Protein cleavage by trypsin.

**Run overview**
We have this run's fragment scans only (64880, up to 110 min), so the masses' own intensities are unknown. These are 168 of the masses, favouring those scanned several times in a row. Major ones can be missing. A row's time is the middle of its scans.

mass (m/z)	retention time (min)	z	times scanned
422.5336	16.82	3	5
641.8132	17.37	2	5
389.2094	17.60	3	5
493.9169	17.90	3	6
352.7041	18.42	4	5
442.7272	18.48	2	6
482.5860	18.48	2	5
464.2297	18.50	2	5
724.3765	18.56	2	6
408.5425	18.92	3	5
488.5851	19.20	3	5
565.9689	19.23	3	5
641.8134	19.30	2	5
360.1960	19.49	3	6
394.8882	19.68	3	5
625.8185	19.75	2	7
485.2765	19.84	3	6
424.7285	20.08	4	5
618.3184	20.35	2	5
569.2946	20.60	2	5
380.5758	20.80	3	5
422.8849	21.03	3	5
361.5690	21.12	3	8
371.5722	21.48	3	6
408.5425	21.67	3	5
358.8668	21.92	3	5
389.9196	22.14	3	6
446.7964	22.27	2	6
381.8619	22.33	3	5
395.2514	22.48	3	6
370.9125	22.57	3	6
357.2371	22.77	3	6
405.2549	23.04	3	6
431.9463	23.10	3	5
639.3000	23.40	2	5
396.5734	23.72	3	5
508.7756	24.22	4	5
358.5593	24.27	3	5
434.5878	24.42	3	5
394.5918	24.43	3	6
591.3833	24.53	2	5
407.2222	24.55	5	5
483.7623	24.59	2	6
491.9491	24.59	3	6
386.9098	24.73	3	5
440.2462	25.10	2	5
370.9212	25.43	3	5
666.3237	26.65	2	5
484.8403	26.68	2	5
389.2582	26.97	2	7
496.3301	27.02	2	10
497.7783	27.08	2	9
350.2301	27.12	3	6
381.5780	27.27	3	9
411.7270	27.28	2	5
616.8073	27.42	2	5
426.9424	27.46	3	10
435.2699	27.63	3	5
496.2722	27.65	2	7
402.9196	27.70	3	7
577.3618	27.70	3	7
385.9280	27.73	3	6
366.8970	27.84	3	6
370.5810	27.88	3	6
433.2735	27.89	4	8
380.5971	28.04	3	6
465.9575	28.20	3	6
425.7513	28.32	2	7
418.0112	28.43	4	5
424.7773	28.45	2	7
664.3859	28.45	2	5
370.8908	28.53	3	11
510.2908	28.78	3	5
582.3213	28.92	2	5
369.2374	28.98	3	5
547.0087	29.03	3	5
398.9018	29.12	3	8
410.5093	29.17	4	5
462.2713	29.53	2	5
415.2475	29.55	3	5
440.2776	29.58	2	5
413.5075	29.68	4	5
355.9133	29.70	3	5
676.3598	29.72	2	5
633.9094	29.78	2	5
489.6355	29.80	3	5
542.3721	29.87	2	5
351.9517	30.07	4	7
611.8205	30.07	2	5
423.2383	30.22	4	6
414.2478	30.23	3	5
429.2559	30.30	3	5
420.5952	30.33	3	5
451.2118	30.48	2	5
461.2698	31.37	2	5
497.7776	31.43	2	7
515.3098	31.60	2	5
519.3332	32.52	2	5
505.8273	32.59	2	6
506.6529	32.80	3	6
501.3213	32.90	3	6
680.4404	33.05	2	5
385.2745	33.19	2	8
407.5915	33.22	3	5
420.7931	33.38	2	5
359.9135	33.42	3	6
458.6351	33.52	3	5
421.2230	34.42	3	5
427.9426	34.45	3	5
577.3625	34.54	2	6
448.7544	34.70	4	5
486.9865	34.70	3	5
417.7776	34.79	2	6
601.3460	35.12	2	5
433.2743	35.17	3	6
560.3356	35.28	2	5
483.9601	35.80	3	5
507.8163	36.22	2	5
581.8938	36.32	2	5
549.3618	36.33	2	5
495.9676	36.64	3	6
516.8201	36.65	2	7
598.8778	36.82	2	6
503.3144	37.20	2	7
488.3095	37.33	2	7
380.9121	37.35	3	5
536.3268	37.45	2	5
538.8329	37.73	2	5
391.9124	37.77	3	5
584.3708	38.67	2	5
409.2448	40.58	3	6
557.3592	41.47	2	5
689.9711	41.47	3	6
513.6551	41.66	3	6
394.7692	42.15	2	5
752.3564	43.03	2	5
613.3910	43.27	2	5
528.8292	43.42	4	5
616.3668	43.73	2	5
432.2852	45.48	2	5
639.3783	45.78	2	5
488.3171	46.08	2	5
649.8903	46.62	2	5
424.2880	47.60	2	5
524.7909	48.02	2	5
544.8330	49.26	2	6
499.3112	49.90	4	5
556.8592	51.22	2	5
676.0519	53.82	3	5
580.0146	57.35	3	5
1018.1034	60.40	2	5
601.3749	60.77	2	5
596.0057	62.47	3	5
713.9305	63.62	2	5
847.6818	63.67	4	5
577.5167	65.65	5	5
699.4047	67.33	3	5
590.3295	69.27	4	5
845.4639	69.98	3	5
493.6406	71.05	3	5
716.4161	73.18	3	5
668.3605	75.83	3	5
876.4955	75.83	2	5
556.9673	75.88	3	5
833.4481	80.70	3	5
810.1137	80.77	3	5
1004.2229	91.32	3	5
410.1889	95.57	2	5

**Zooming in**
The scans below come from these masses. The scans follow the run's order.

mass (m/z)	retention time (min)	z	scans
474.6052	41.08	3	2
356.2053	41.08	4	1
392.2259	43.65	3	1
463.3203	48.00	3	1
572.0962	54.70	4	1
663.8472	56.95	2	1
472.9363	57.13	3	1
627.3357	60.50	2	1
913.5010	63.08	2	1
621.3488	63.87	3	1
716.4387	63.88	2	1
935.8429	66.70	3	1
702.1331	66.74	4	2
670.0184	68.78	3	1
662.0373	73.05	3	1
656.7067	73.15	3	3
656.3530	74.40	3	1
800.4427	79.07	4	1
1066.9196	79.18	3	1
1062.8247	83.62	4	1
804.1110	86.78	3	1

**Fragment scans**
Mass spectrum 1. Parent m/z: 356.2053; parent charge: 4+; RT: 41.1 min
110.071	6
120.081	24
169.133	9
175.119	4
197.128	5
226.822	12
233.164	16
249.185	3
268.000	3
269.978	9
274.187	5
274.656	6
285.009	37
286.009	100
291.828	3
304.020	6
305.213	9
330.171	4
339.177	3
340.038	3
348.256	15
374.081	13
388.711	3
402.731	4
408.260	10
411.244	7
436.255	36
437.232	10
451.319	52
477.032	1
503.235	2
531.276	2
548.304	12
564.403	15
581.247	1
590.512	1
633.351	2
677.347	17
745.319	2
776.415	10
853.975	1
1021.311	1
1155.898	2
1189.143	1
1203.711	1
Interpretation: [+304.2071]-MLPVEHHVR - near certain
Assigned peaks: {"y1": 175.119, "y2": 274.187, "y3": 411.244, "y4": 548.304, "y4 2+": 274.656, "y5": 677.347, "y5 2+": 339.177, "y6": 776.415, "y6 2+": 388.711, "y7 3+": 291.828, "b1": 436.255, "y4-NH3": 531.276, "y5-H2O 2+": 330.171, "a1": 408.260, "VEHH internal": 503.235, "immonium H": 110.071, "intact tag": 305.213}

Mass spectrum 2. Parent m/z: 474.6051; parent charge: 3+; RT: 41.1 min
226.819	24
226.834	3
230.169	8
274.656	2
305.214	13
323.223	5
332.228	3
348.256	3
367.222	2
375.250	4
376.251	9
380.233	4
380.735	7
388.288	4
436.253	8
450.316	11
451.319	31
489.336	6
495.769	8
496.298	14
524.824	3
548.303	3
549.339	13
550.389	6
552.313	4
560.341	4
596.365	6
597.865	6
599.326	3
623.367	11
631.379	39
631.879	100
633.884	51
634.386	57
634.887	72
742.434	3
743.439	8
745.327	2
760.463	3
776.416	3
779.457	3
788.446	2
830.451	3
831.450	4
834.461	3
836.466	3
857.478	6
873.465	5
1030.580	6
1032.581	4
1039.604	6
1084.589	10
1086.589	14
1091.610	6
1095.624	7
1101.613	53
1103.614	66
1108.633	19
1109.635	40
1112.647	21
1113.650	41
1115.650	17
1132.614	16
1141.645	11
The same neutral mass as scan 1, at another charge and at about the same time. Shared peaks include that scan's b1, y4, y4 2+ and y6.
Interpretation: [+304.2071]-MLPVEHHVR - very likely
Assigned peaks: {"y4": 548.303, "y4 2+": 274.656, "y6": 776.416, "y7": 873.465, "b1": 436.253, "b2": 549.339, "intact tag": 305.214}

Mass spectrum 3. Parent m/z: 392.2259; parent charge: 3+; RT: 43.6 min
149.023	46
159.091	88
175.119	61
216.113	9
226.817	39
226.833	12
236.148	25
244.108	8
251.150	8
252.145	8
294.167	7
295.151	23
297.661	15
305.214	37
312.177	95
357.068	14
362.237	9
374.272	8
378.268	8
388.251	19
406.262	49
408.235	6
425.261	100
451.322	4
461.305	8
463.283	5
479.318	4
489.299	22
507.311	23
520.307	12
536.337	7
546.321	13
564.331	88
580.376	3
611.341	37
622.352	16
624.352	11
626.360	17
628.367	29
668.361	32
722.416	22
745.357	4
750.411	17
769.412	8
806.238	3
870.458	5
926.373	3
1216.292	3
Interpretation: [+304.2071]-TTGWIHR - near certain
Assigned peaks: {"y1": 175.119, "y2": 312.177, "y3": 425.261, "y4": 611.341, "y5": 668.361, "y6": 769.412, "b1": 406.262, "b2": 507.311, "b3": 564.331, "b4": 750.411, "y2-H2O": 294.167, "y2-NH3": 295.151, "y3-NH3": 408.235, "y4-NH3 2+": 297.661, "b2-H2O": 489.299, "b3-H2O": 546.321, "a1": 378.268, "a2": 479.318, "a3": 536.337, "a4": 722.416, "GW-CO internal": 216.113, "GW internal": 244.108, "IH internal": 251.150, "immonium W": 159.091, "intact tag": 305.214}

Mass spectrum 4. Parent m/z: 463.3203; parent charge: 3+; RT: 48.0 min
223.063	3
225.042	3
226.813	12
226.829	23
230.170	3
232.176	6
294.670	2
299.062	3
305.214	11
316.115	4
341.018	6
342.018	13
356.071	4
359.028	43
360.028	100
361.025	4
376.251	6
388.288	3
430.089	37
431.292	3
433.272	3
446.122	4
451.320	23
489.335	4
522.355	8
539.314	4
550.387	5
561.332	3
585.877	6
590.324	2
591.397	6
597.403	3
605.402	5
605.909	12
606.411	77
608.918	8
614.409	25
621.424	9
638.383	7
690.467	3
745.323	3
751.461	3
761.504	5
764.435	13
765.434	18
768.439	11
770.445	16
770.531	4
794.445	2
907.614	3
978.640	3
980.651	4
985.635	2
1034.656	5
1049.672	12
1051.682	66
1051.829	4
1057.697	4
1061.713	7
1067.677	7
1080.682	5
Interpretation: no peptide assigned

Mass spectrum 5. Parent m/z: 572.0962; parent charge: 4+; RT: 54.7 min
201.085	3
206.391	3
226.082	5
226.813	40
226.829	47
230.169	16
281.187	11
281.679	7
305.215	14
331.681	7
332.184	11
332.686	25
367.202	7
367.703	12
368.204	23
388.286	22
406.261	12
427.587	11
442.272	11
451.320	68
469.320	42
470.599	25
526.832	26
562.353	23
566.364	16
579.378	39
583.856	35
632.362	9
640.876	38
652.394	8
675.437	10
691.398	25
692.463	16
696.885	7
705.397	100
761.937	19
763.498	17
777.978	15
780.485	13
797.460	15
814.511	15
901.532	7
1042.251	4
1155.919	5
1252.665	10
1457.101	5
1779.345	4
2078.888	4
Interpretation: [+304.2071]-TVK[+304.2071]DNNEIALQK[+304.2071] - near certain
Assigned peaks: {"y1": 451.320, "y2": 579.378, "y3": 692.463, "y4": 763.498, "b1": 406.261, "b3 2+": 469.320, "b4 2+": 526.832, "b5 2+": 583.856, "b6 2+": 640.876, "b7 2+": 705.397, "b8 2+": 761.937, "b9 2+": 797.460, "y2-NH3": 562.353, "y2-NH3 2+": 281.679, "y3-NH3": 675.437, "b6-NH3 2+": 632.362, "b7-NH3 2+": 696.885, "intact tag": 305.215}

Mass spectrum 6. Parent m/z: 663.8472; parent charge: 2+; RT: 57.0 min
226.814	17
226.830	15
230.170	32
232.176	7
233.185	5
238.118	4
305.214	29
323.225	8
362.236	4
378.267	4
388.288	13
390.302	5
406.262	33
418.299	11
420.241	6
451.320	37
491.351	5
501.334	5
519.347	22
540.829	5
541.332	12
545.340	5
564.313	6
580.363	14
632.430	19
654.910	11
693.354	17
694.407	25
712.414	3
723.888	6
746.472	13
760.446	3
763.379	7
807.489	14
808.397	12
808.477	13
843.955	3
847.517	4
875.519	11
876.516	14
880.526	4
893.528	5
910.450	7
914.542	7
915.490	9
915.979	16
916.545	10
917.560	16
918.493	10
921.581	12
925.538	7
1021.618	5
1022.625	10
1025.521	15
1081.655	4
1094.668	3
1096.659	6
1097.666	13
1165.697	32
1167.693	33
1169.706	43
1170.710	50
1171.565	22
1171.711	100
Interpretation: [+304.2071]-VDDEFIER - very likely
Assigned peaks: {"y4": 564.313, "y5": 693.354, "y6": 808.397, "b4": 763.379, "b5": 910.450, "intact tag": 305.214}

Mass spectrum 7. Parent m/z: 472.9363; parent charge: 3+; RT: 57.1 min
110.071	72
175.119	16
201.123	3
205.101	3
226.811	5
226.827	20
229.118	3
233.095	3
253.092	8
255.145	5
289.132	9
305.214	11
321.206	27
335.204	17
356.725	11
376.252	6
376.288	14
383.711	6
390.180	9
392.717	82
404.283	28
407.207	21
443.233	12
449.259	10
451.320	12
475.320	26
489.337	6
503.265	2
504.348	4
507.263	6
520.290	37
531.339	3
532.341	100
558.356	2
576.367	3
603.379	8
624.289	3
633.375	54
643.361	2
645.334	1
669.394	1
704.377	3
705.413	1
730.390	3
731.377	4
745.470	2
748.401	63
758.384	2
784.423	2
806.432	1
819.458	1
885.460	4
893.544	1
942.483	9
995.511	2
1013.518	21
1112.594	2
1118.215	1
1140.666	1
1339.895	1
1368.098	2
Interpretation: [+304.2071]-VAGHDLLTMR - near certain
Assigned peaks: {"y1": 175.119, "y3": 407.207, "y4": 520.290, "y5": 633.375, "y6": 748.401, "y7": 885.460, "y7 2+": 443.233, "y8": 942.483, "y9": 1013.518, "y9 2+": 507.263, "b1": 404.283, "b2": 475.320, "b3": 532.341, "b4": 669.394, "b4 2+": 335.204, "b5": 784.423, "b5 2+": 392.717, "b6 2+": 449.259, "y2-NH3": 289.132, "y3-NH3": 390.180, "y4-NH3": 503.265, "y6-H2O": 730.390, "y6-NH3": 731.377, "y9-H2O": 995.511, "b5-H2O 2+": 383.711, "a1": 376.288, "a3": 504.348, "DL-CO internal": 201.123, "TM-CO internal": 205.101, "DL internal": 229.118, "TM internal": 233.095, "HD internal": 253.092, "immonium H": 110.071, "intact tag": 305.214}

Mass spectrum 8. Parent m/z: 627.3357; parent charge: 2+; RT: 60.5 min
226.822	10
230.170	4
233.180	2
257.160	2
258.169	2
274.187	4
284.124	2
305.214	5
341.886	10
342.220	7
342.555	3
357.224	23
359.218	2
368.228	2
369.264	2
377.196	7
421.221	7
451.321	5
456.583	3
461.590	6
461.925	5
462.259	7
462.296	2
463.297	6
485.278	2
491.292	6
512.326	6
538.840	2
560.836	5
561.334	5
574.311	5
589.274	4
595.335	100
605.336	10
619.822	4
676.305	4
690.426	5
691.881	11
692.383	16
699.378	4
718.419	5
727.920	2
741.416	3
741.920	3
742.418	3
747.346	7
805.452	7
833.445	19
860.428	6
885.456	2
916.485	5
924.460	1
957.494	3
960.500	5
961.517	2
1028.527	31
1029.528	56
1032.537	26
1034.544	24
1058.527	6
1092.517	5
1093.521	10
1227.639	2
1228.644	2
Interpretation: [+304.2071]-WNIDM[+15.9949]VR - very likely
Assigned peaks: {"y2": 274.187, "y3": 421.221, "b1": 491.292, "b2": 605.336, "b3": 718.419, "b4": 833.445, "y2-NH3": 257.160, "y3-CH4SO": 357.224, "y6-CH4SO": 699.378, "b5-CH4SO": 916.485, "a1": 463.297, "a3": 690.426, "a4": 805.452, "precursor-CH4SO 2+": 595.335, "intact tag": 305.214}

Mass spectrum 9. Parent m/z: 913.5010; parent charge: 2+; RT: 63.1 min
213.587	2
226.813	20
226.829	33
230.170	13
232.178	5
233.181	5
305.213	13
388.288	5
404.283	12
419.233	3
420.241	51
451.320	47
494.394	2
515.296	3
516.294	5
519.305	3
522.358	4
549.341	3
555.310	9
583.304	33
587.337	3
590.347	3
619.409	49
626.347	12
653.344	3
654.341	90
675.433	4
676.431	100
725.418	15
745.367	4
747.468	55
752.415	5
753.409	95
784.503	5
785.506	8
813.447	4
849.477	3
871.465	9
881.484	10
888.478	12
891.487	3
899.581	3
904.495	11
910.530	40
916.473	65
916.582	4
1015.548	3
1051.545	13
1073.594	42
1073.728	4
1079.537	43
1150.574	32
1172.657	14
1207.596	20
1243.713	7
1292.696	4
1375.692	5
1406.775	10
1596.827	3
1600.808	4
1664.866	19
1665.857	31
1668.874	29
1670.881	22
Interpretation: [+304.2071]-DYAVYYAGPAK[+304.2071] - near certain
Assigned peaks: {"y1": 451.320, "y2": 522.358, "y3": 619.409, "y4": 676.431, "y5": 747.468, "y6": 910.530, "y7": 1073.594, "y8": 1172.657, "y10": 1406.775, "b1": 420.241, "b2": 583.304, "b3": 654.341, "b4": 753.409, "b5": 916.473, "b6": 1079.537, "b7": 1150.574, "b8": 1207.596, "b10": 1375.692, "a2": 555.310, "a3": 626.347, "a4": 725.418, "a5": 888.478, "a6": 1051.545, "precursor-H2O 2+": 904.495, "intact tag": 305.213}

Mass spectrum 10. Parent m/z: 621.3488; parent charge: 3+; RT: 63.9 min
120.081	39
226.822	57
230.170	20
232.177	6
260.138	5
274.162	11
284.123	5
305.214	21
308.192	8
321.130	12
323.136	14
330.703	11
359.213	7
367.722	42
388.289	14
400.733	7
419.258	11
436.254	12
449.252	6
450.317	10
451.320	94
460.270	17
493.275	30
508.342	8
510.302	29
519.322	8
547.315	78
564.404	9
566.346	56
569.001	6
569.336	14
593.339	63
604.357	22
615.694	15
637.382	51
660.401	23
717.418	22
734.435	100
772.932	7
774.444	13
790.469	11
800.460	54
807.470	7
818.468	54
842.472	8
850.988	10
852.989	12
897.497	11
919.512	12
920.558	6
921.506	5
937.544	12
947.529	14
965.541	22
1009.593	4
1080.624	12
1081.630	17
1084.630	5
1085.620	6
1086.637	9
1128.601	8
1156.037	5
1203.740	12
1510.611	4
Interpretation: [+304.2071]-NQIGTFYPADK[+304.2071] - near certain
Assigned peaks: {"y1": 451.320, "y2": 566.346, "y3": 637.382, "y4": 734.435, "y4 2+": 367.722, "y5": 897.497, "y5 2+": 449.252, "b1": 419.258, "b2": 547.315, "b3": 660.401, "b4": 717.418, "b5": 818.468, "b6": 965.541, "b7": 1128.601, "b5-H2O": 800.460, "b6-H2O": 947.529, "a2": 519.322, "a5": 790.469, "a6": 937.544, "PAD internal": 284.123, "immonium F": 120.081, "intact tag": 305.214}

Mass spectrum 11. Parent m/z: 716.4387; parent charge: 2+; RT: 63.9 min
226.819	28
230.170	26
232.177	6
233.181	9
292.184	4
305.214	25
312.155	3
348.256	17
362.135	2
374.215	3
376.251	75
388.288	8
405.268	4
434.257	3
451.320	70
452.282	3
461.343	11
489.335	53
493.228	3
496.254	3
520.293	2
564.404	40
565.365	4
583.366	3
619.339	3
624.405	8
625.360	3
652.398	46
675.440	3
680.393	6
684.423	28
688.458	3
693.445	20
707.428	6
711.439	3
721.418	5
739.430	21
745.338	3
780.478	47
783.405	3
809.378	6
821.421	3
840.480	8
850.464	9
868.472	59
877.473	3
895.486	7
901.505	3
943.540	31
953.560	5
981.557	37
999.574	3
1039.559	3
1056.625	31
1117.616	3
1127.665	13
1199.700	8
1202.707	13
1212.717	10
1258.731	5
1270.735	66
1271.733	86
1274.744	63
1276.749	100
Interpretation: [+304.2071]-ALYSEIK[+304.2071] - near certain
Assigned peaks: {"y1": 451.320, "y2": 564.404, "y3": 693.445, "y4": 780.478, "y5": 943.540, "y6": 1056.625, "b1": 376.251, "b2": 489.335, "b3": 652.398, "b4": 739.430, "b5": 868.472, "b6": 981.557, "y3-H2O": 675.440, "b4-H2O": 721.418, "b5-H2O": 850.464, "a1": 348.256, "a2": 461.343, "a3": 624.405, "a4": 711.439, "a5": 840.480, "a6": 953.560, "precursor-H2O 2+": 707.428, "LYSE internal": 493.228, "intact tag": 305.214}

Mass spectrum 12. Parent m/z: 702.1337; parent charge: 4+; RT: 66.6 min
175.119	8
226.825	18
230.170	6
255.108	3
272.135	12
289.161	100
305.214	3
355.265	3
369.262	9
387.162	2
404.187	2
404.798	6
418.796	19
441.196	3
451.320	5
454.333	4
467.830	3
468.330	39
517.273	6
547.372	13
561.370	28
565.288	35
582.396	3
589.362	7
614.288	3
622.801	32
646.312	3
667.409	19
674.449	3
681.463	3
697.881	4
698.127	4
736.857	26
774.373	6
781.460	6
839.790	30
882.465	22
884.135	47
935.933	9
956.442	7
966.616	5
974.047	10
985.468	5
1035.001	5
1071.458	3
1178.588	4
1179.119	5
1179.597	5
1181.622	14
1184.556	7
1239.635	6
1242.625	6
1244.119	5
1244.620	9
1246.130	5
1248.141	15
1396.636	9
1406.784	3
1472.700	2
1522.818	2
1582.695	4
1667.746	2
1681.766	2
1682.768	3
Interpretation: [+304.2071]-K[+304.2071]VVWPDLDDAQRQELDNR - near certain
Assigned peaks: {"y1": 175.119, "y2": 289.161, "y3": 404.187, "y4": 517.273, "y5": 646.312, "y6": 774.373, "y9 2+": 565.288, "y10 2+": 622.801, "y12": 1472.700, "y12 2+": 736.857, "y15 2+": 935.933, "y16 2+": 985.468, "y17 2+": 1035.001, "b1 2+": 369.262, "b2 2+": 418.796, "b3 2+": 468.330, "b4 2+": 561.370, "b6 2+": 667.409, "b8 2+": 781.460, "b16 3+": 839.790, "y2-NH3": 272.135, "y3-NH3": 387.162, "y10-NH3 2+": 614.288, "y14-NH3": 1667.746, "precursor-NH3 4+": 697.881, "PDLD internal": 441.196, "intact tag": 305.214, "precursor-NH3 4+ isotope": 698.127}

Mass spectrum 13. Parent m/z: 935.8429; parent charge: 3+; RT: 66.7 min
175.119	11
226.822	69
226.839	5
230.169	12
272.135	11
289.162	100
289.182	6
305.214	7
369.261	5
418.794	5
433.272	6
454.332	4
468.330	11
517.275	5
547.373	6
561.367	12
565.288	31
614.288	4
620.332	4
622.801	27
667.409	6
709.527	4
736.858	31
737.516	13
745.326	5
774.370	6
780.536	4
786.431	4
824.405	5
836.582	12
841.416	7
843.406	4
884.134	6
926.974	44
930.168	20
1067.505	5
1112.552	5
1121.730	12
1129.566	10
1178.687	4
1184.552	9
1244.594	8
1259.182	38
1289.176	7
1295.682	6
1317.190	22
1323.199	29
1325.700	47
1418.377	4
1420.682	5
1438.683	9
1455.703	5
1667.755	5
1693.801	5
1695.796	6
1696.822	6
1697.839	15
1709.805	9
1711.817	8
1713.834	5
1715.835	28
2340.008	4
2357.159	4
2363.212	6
The same neutral mass as scan 12, in a different charge state and at about the same time. The peaks in common include scan 12's b6 2+, y1, y2, y4, y6, y9 2+, y10 2+ and y12 2+.
Interpretation: [+304.2071]-K[+304.2071]VVWPDLDDAQRQELDNR - near certain
Assigned peaks: {"y1": 175.119, "y2": 289.162, "y4": 517.275, "y6": 774.370, "y9": 1129.566, "y9 2+": 565.288, "y10": 1244.594, "y10 2+": 622.801, "y12 2+": 736.858, "b1": 737.516, "b1 2+": 369.261, "b2": 836.582, "b2 2+": 418.794, "b3 2+": 468.330, "b4": 1121.730, "b4 2+": 561.367, "b6 2+": 667.409, "b16 2+": 1259.182, "y2-NH3": 272.135, "y9-NH3": 1112.552, "y10-NH3 2+": 614.288, "y14-NH3": 1667.755, "a1": 709.527, "precursor-NH3 3+": 930.168, "intact tag": 305.214}

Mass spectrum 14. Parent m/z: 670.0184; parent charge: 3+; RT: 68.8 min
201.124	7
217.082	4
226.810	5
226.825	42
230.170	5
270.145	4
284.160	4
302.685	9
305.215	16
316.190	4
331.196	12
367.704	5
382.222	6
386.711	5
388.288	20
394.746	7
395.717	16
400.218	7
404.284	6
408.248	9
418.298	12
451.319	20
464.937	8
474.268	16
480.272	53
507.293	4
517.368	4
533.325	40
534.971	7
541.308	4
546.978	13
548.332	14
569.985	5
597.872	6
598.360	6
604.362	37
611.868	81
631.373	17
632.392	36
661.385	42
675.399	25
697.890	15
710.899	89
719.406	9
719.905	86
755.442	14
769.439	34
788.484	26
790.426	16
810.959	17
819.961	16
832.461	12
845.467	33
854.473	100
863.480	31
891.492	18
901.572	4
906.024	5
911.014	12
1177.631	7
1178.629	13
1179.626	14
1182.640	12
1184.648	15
Interpretation: [+304.2071]-VLDMQMASTEM[+15.9949]K[+304.2071] - likely or [+304.2071]-VLDMQM[+15.9949]ASTEMK[+304.2071] - long shot
The peaks do not settle the modification site.
Assigned peaks (first sequence): {"y1": 451.319, "y2": 598.360, "b1": 404.284, "b2": 517.368, "b3": 632.392, "b5": 891.492, "intact tag": 305.215}

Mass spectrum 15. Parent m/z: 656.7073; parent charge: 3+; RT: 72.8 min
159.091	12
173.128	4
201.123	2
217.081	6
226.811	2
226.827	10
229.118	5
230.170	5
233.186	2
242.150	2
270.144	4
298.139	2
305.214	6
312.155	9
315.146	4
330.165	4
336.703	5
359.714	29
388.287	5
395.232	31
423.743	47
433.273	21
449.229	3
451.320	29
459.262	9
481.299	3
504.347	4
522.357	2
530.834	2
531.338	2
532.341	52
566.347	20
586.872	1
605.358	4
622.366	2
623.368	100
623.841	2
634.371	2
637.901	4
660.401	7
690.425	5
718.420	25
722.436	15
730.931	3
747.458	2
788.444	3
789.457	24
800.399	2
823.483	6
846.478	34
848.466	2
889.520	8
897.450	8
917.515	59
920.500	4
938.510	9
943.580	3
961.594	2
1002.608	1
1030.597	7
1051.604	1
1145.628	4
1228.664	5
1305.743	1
Interpretation: [+304.2071]-QVWAGAIDTVGDK[+304.2071] - near certain
Assigned peaks: {"y1": 451.320, "y2": 566.347, "y3": 623.368, "y4": 722.436, "y5": 823.483, "y6": 938.510, "y7": 1051.604, "b1": 433.273, "b2": 532.341, "b3": 718.420, "b4": 789.457, "b5": 846.478, "b6": 917.515, "b7": 1030.597, "b8": 1145.628, "y3-H2O": 605.358, "y6-H2O": 920.500, "b9-H2O": 1228.664, "a2": 504.347, "a3": 690.425, "a6": 889.520, "a7": 1002.608, "TV-CO internal": 173.128, "TV internal": 201.123, "DT internal": 217.081, "ID internal": 229.118, "GAI internal": 242.150, "IDT-H2O internal": 312.155, "WAG internal": 315.146, "IDT internal": 330.165, "immonium W": 159.091, "intact tag": 305.214}

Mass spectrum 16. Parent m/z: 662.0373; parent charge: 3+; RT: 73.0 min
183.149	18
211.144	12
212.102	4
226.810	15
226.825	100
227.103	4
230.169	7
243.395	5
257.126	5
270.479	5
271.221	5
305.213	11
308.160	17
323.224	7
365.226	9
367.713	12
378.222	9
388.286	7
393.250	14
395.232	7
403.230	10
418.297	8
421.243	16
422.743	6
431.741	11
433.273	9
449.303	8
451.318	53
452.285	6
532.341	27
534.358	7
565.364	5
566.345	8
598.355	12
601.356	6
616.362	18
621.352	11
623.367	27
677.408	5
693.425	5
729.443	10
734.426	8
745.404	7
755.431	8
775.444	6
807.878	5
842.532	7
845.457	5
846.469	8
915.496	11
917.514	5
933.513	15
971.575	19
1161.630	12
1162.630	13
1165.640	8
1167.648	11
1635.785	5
Against scan 15, the neutral mass is about 15.99 Da heavier. Shared peaks include scan 15's b1, b2, y1, y2 and y3. Shifted by that mass: that scan's b3 to 734.426, b6 to 933.513, b8 to 1161.630.
Interpretation: [+304.2071]-QVW[+15.9949]AGAIDTVGDK[+304.2071] - likely
Assigned peaks: {"y1": 451.318, "y2": 566.345, "y3": 623.367, "b1": 433.273, "b2": 532.341, "b3": 734.426, "b6": 933.513, "b8": 1161.630, "y9-NH3": 1162.630, "b5-NH3": 845.457, "b6-H2O": 915.496, "intact tag": 305.213}

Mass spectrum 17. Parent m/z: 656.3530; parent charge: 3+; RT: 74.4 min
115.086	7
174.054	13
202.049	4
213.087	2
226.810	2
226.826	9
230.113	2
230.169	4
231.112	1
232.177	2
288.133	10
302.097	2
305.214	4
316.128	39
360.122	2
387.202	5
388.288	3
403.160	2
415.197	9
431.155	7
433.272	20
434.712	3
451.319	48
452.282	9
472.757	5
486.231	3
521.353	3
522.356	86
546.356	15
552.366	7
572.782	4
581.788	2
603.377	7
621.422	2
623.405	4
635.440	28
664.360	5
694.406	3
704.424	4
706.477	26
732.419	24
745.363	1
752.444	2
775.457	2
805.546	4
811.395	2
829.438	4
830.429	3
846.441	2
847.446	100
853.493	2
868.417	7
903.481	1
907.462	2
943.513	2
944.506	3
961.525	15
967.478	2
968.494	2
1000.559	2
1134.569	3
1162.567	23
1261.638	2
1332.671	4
Interpretation: [+304.2071]-FPDM[+15.9949]GVFTEATK[+304.2071] - very likely
Assigned peaks: {"y1": 451.319, "y2": 552.366, "y3": 623.405, "y4": 752.444, "y5": 853.493, "y6": 1000.559, "b1": 452.282, "b3": 664.360, "b4": 811.395, "b5": 868.417, "b6": 967.478, "b6-CH4SO": 903.481, "intact tag": 305.214}

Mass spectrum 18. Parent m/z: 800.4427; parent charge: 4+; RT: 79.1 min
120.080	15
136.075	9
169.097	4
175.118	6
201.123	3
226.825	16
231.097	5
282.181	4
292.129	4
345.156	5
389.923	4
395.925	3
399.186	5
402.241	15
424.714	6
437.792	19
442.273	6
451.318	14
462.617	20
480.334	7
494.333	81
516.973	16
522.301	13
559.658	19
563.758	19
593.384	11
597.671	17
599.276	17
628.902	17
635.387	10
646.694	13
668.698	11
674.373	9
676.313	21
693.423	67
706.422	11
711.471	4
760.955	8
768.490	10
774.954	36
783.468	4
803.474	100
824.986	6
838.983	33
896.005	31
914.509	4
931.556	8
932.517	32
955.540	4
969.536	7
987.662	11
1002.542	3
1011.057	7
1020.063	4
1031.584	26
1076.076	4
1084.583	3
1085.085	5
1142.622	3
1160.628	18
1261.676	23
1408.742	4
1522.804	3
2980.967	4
Interpretation: [+304.2071]-HK[+304.2071]IPTAEYQNFTEVEPALAYLR - near certain
Assigned peaks: {"y1": 175.118, "y4": 522.301, "y5": 635.387, "y6": 706.422, "y7": 803.474, "y7 2+": 402.241, "y8": 932.517, "y9": 1031.584, "y10": 1160.628, "y11": 1261.676, "y12": 1408.742, "b1": 442.273, "b2 2+": 437.792, "b3": 987.662, "b3 2+": 494.333, "b5 2+": 593.384, "b5 3+": 395.925, "b6 2+": 628.902, "b7 2+": 693.423, "b7 3+": 462.617, "b8 2+": 774.954, "b8 3+": 516.973, "b9 2+": 838.983, "b9 3+": 559.658, "b10 2+": 896.005, "b10 3+": 597.671, "b11 2+": 969.536, "b11 3+": 646.694, "b12 2+": 1020.063, "b13 2+": 1084.583, "y8-H2O": 914.509, "y10-H2O": 1142.622, "b12-H2O 2+": 1011.057, "b13-NH3 2+": 1076.076, "PA internal": 169.097, "TE internal": 231.097, "PAL internal": 282.181, "YQ internal": 292.129, "PTAE internal": 399.186, "immonium F": 120.080, "immonium Y": 136.075, "b13 2+ isotope": 1085.085}

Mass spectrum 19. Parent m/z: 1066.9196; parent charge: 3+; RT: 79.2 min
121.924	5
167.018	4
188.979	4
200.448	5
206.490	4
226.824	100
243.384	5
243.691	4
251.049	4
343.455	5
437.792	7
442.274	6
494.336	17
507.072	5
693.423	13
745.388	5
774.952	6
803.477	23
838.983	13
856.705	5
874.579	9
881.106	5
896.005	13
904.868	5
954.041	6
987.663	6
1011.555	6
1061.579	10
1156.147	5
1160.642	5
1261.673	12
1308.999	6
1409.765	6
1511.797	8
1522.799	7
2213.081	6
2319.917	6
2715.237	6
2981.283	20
The same neutral mass as scan 18, in a different charge state and at about the same time. Shared peaks include scan 18's b3 2+, b7 2+, b8 2+, b9 2+, b10 2+, y7, y10 and y11.
Interpretation: [+304.2071]-HK[+304.2071]IPTAEYQNFTEVEPALAYLR - very likely
Assigned peaks: {"y7": 803.477, "y10": 1160.642, "y11": 1261.673, "y13": 1522.799, "b1": 442.274, "b2": 874.579, "b2 2+": 437.792, "b3": 987.663, "b3 2+": 494.336, "b7 2+": 693.423, "b8 2+": 774.952, "b9 2+": 838.983, "b10 2+": 896.005, "b12-NH3 2+": 1011.555}

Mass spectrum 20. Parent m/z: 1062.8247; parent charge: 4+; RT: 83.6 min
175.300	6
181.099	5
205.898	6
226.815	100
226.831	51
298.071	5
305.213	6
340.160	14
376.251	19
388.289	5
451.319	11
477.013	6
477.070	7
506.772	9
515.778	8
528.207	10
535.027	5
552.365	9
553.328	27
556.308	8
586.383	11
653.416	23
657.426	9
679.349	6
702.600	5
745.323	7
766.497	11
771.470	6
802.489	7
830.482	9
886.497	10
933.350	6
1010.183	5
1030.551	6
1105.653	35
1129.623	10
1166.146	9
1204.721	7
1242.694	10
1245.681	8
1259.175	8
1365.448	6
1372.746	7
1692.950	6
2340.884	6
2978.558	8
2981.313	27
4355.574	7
Interpretation: [+304.2071]-APLANN[+0.9840]GSVLEQSTPNK[+304.2071]WPEWDVPGGQLTTK[+304.2071] - near certain
Assigned peaks: {"y1": 451.319, "y2": 552.365, "y3": 653.416, "y4": 766.497, "y8": 1105.653, "y8 2+": 553.328, "y9": 1204.721, "b1": 376.251, "b3": 586.383, "b4": 657.426, "b5": 771.470, "b6": 886.497, "b8": 1030.551, "b9": 1129.623, "b10": 1242.694, "b17 2+": 1166.146, "b18 2+": 1259.175, "PGGQ internal": 340.160, "PEWD internal": 528.207, "PNK[+304.2071]W internal": 830.482, "intact tag": 305.213}

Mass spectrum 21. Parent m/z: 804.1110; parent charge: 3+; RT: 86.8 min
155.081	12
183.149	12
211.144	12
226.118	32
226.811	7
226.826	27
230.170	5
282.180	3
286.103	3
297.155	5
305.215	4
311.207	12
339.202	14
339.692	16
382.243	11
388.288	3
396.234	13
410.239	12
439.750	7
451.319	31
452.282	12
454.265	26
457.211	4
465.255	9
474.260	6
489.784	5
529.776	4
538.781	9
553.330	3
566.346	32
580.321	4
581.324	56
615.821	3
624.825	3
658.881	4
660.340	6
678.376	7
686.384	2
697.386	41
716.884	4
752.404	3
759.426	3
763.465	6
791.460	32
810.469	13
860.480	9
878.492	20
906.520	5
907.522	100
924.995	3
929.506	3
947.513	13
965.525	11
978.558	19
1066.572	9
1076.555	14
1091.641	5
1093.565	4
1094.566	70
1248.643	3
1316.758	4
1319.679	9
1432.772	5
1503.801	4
Interpretation: [+304.2071]-FEPLSSEPGALAPLMDK[+304.2071] - near certain
Assigned peaks: {"y1": 451.319, "y2": 566.346, "y3": 697.386, "y4": 810.469, "y5": 907.522, "y5 2+": 454.265, "y6": 978.558, "y6 2+": 489.784, "y7": 1091.641, "y10": 1316.758, "y10 2+": 658.881, "b1": 452.282, "b2": 581.324, "b3": 678.376, "b4": 791.460, "b5": 878.492, "b6": 965.525, "b7": 1094.566, "b9": 1248.643, "b10": 1319.679, "b11": 1432.772, "b12": 1503.801, "b5-H2O": 860.480, "b6-H2O": 947.513, "b7-H2O": 1076.555, "a2": 553.330, "a4": 763.465, "a7": 1066.572, "PG internal": 155.081, "PL-CO internal": 183.149, "PL internal": 211.144, "PGA internal": 226.118, "LAP internal": 282.180, "PGAL internal": 339.202, "PGALA internal": 410.239, "PLMD internal": 457.211, "intact tag": 305.215}

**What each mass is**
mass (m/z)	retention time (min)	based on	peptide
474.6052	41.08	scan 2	[+304.2071]-MLPVEHHVR
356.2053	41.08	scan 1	[+304.2071]-MLPVEHHVR
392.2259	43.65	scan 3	[+304.2071]-TTGWIHR
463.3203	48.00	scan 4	no label
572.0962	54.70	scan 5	[+304.2071]-TVK[+304.2071]DNNEIALQK[+304.2071]
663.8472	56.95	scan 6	[+304.2071]-VDDEFIER
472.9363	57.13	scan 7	[+304.2071]-VAGHDLLTMR
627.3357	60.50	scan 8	[+304.2071]-WNIDM[+15.9949]VR
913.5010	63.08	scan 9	[+304.2071]-DYAVYYAGPAK[+304.2071]
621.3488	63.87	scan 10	[+304.2071]-NQIGTFYPADK[+304.2071]
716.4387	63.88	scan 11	[+304.2071]-ALYSEIK[+304.2071]
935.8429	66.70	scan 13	[+304.2071]-K[+304.2071]VVWPDLDDAQRQELDNR
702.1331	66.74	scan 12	[+304.2071]-K[+304.2071]VVWPDLDDAQRQELDNR
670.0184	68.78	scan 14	[+304.2071]-VLDMQMASTEM[+15.9949]K[+304.2071] (site uncertain)
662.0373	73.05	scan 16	[+304.2071]-QVW[+15.9949]AGAIDTVGDK[+304.2071] (uncertain)
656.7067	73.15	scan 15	[+304.2071]-QVWAGAIDTVGDK[+304.2071]
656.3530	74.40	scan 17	[+304.2071]-FPDM[+15.9949]GVFTEATK[+304.2071]
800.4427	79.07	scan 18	[+304.2071]-HK[+304.2071]IPTAEYQNFTEVEPALAYLR
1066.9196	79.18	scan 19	[+304.2071]-HK[+304.2071]IPTAEYQNFTEVEPALAYLR
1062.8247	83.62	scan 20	[+304.2071]-APLANN[+0.9840]GSVLEQSTPNK[+304.2071]WPEWDVPGGQLTTK[+304.2071]
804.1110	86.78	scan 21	[+304.2071]-FEPLSSEPGALAPLMDK[+304.2071]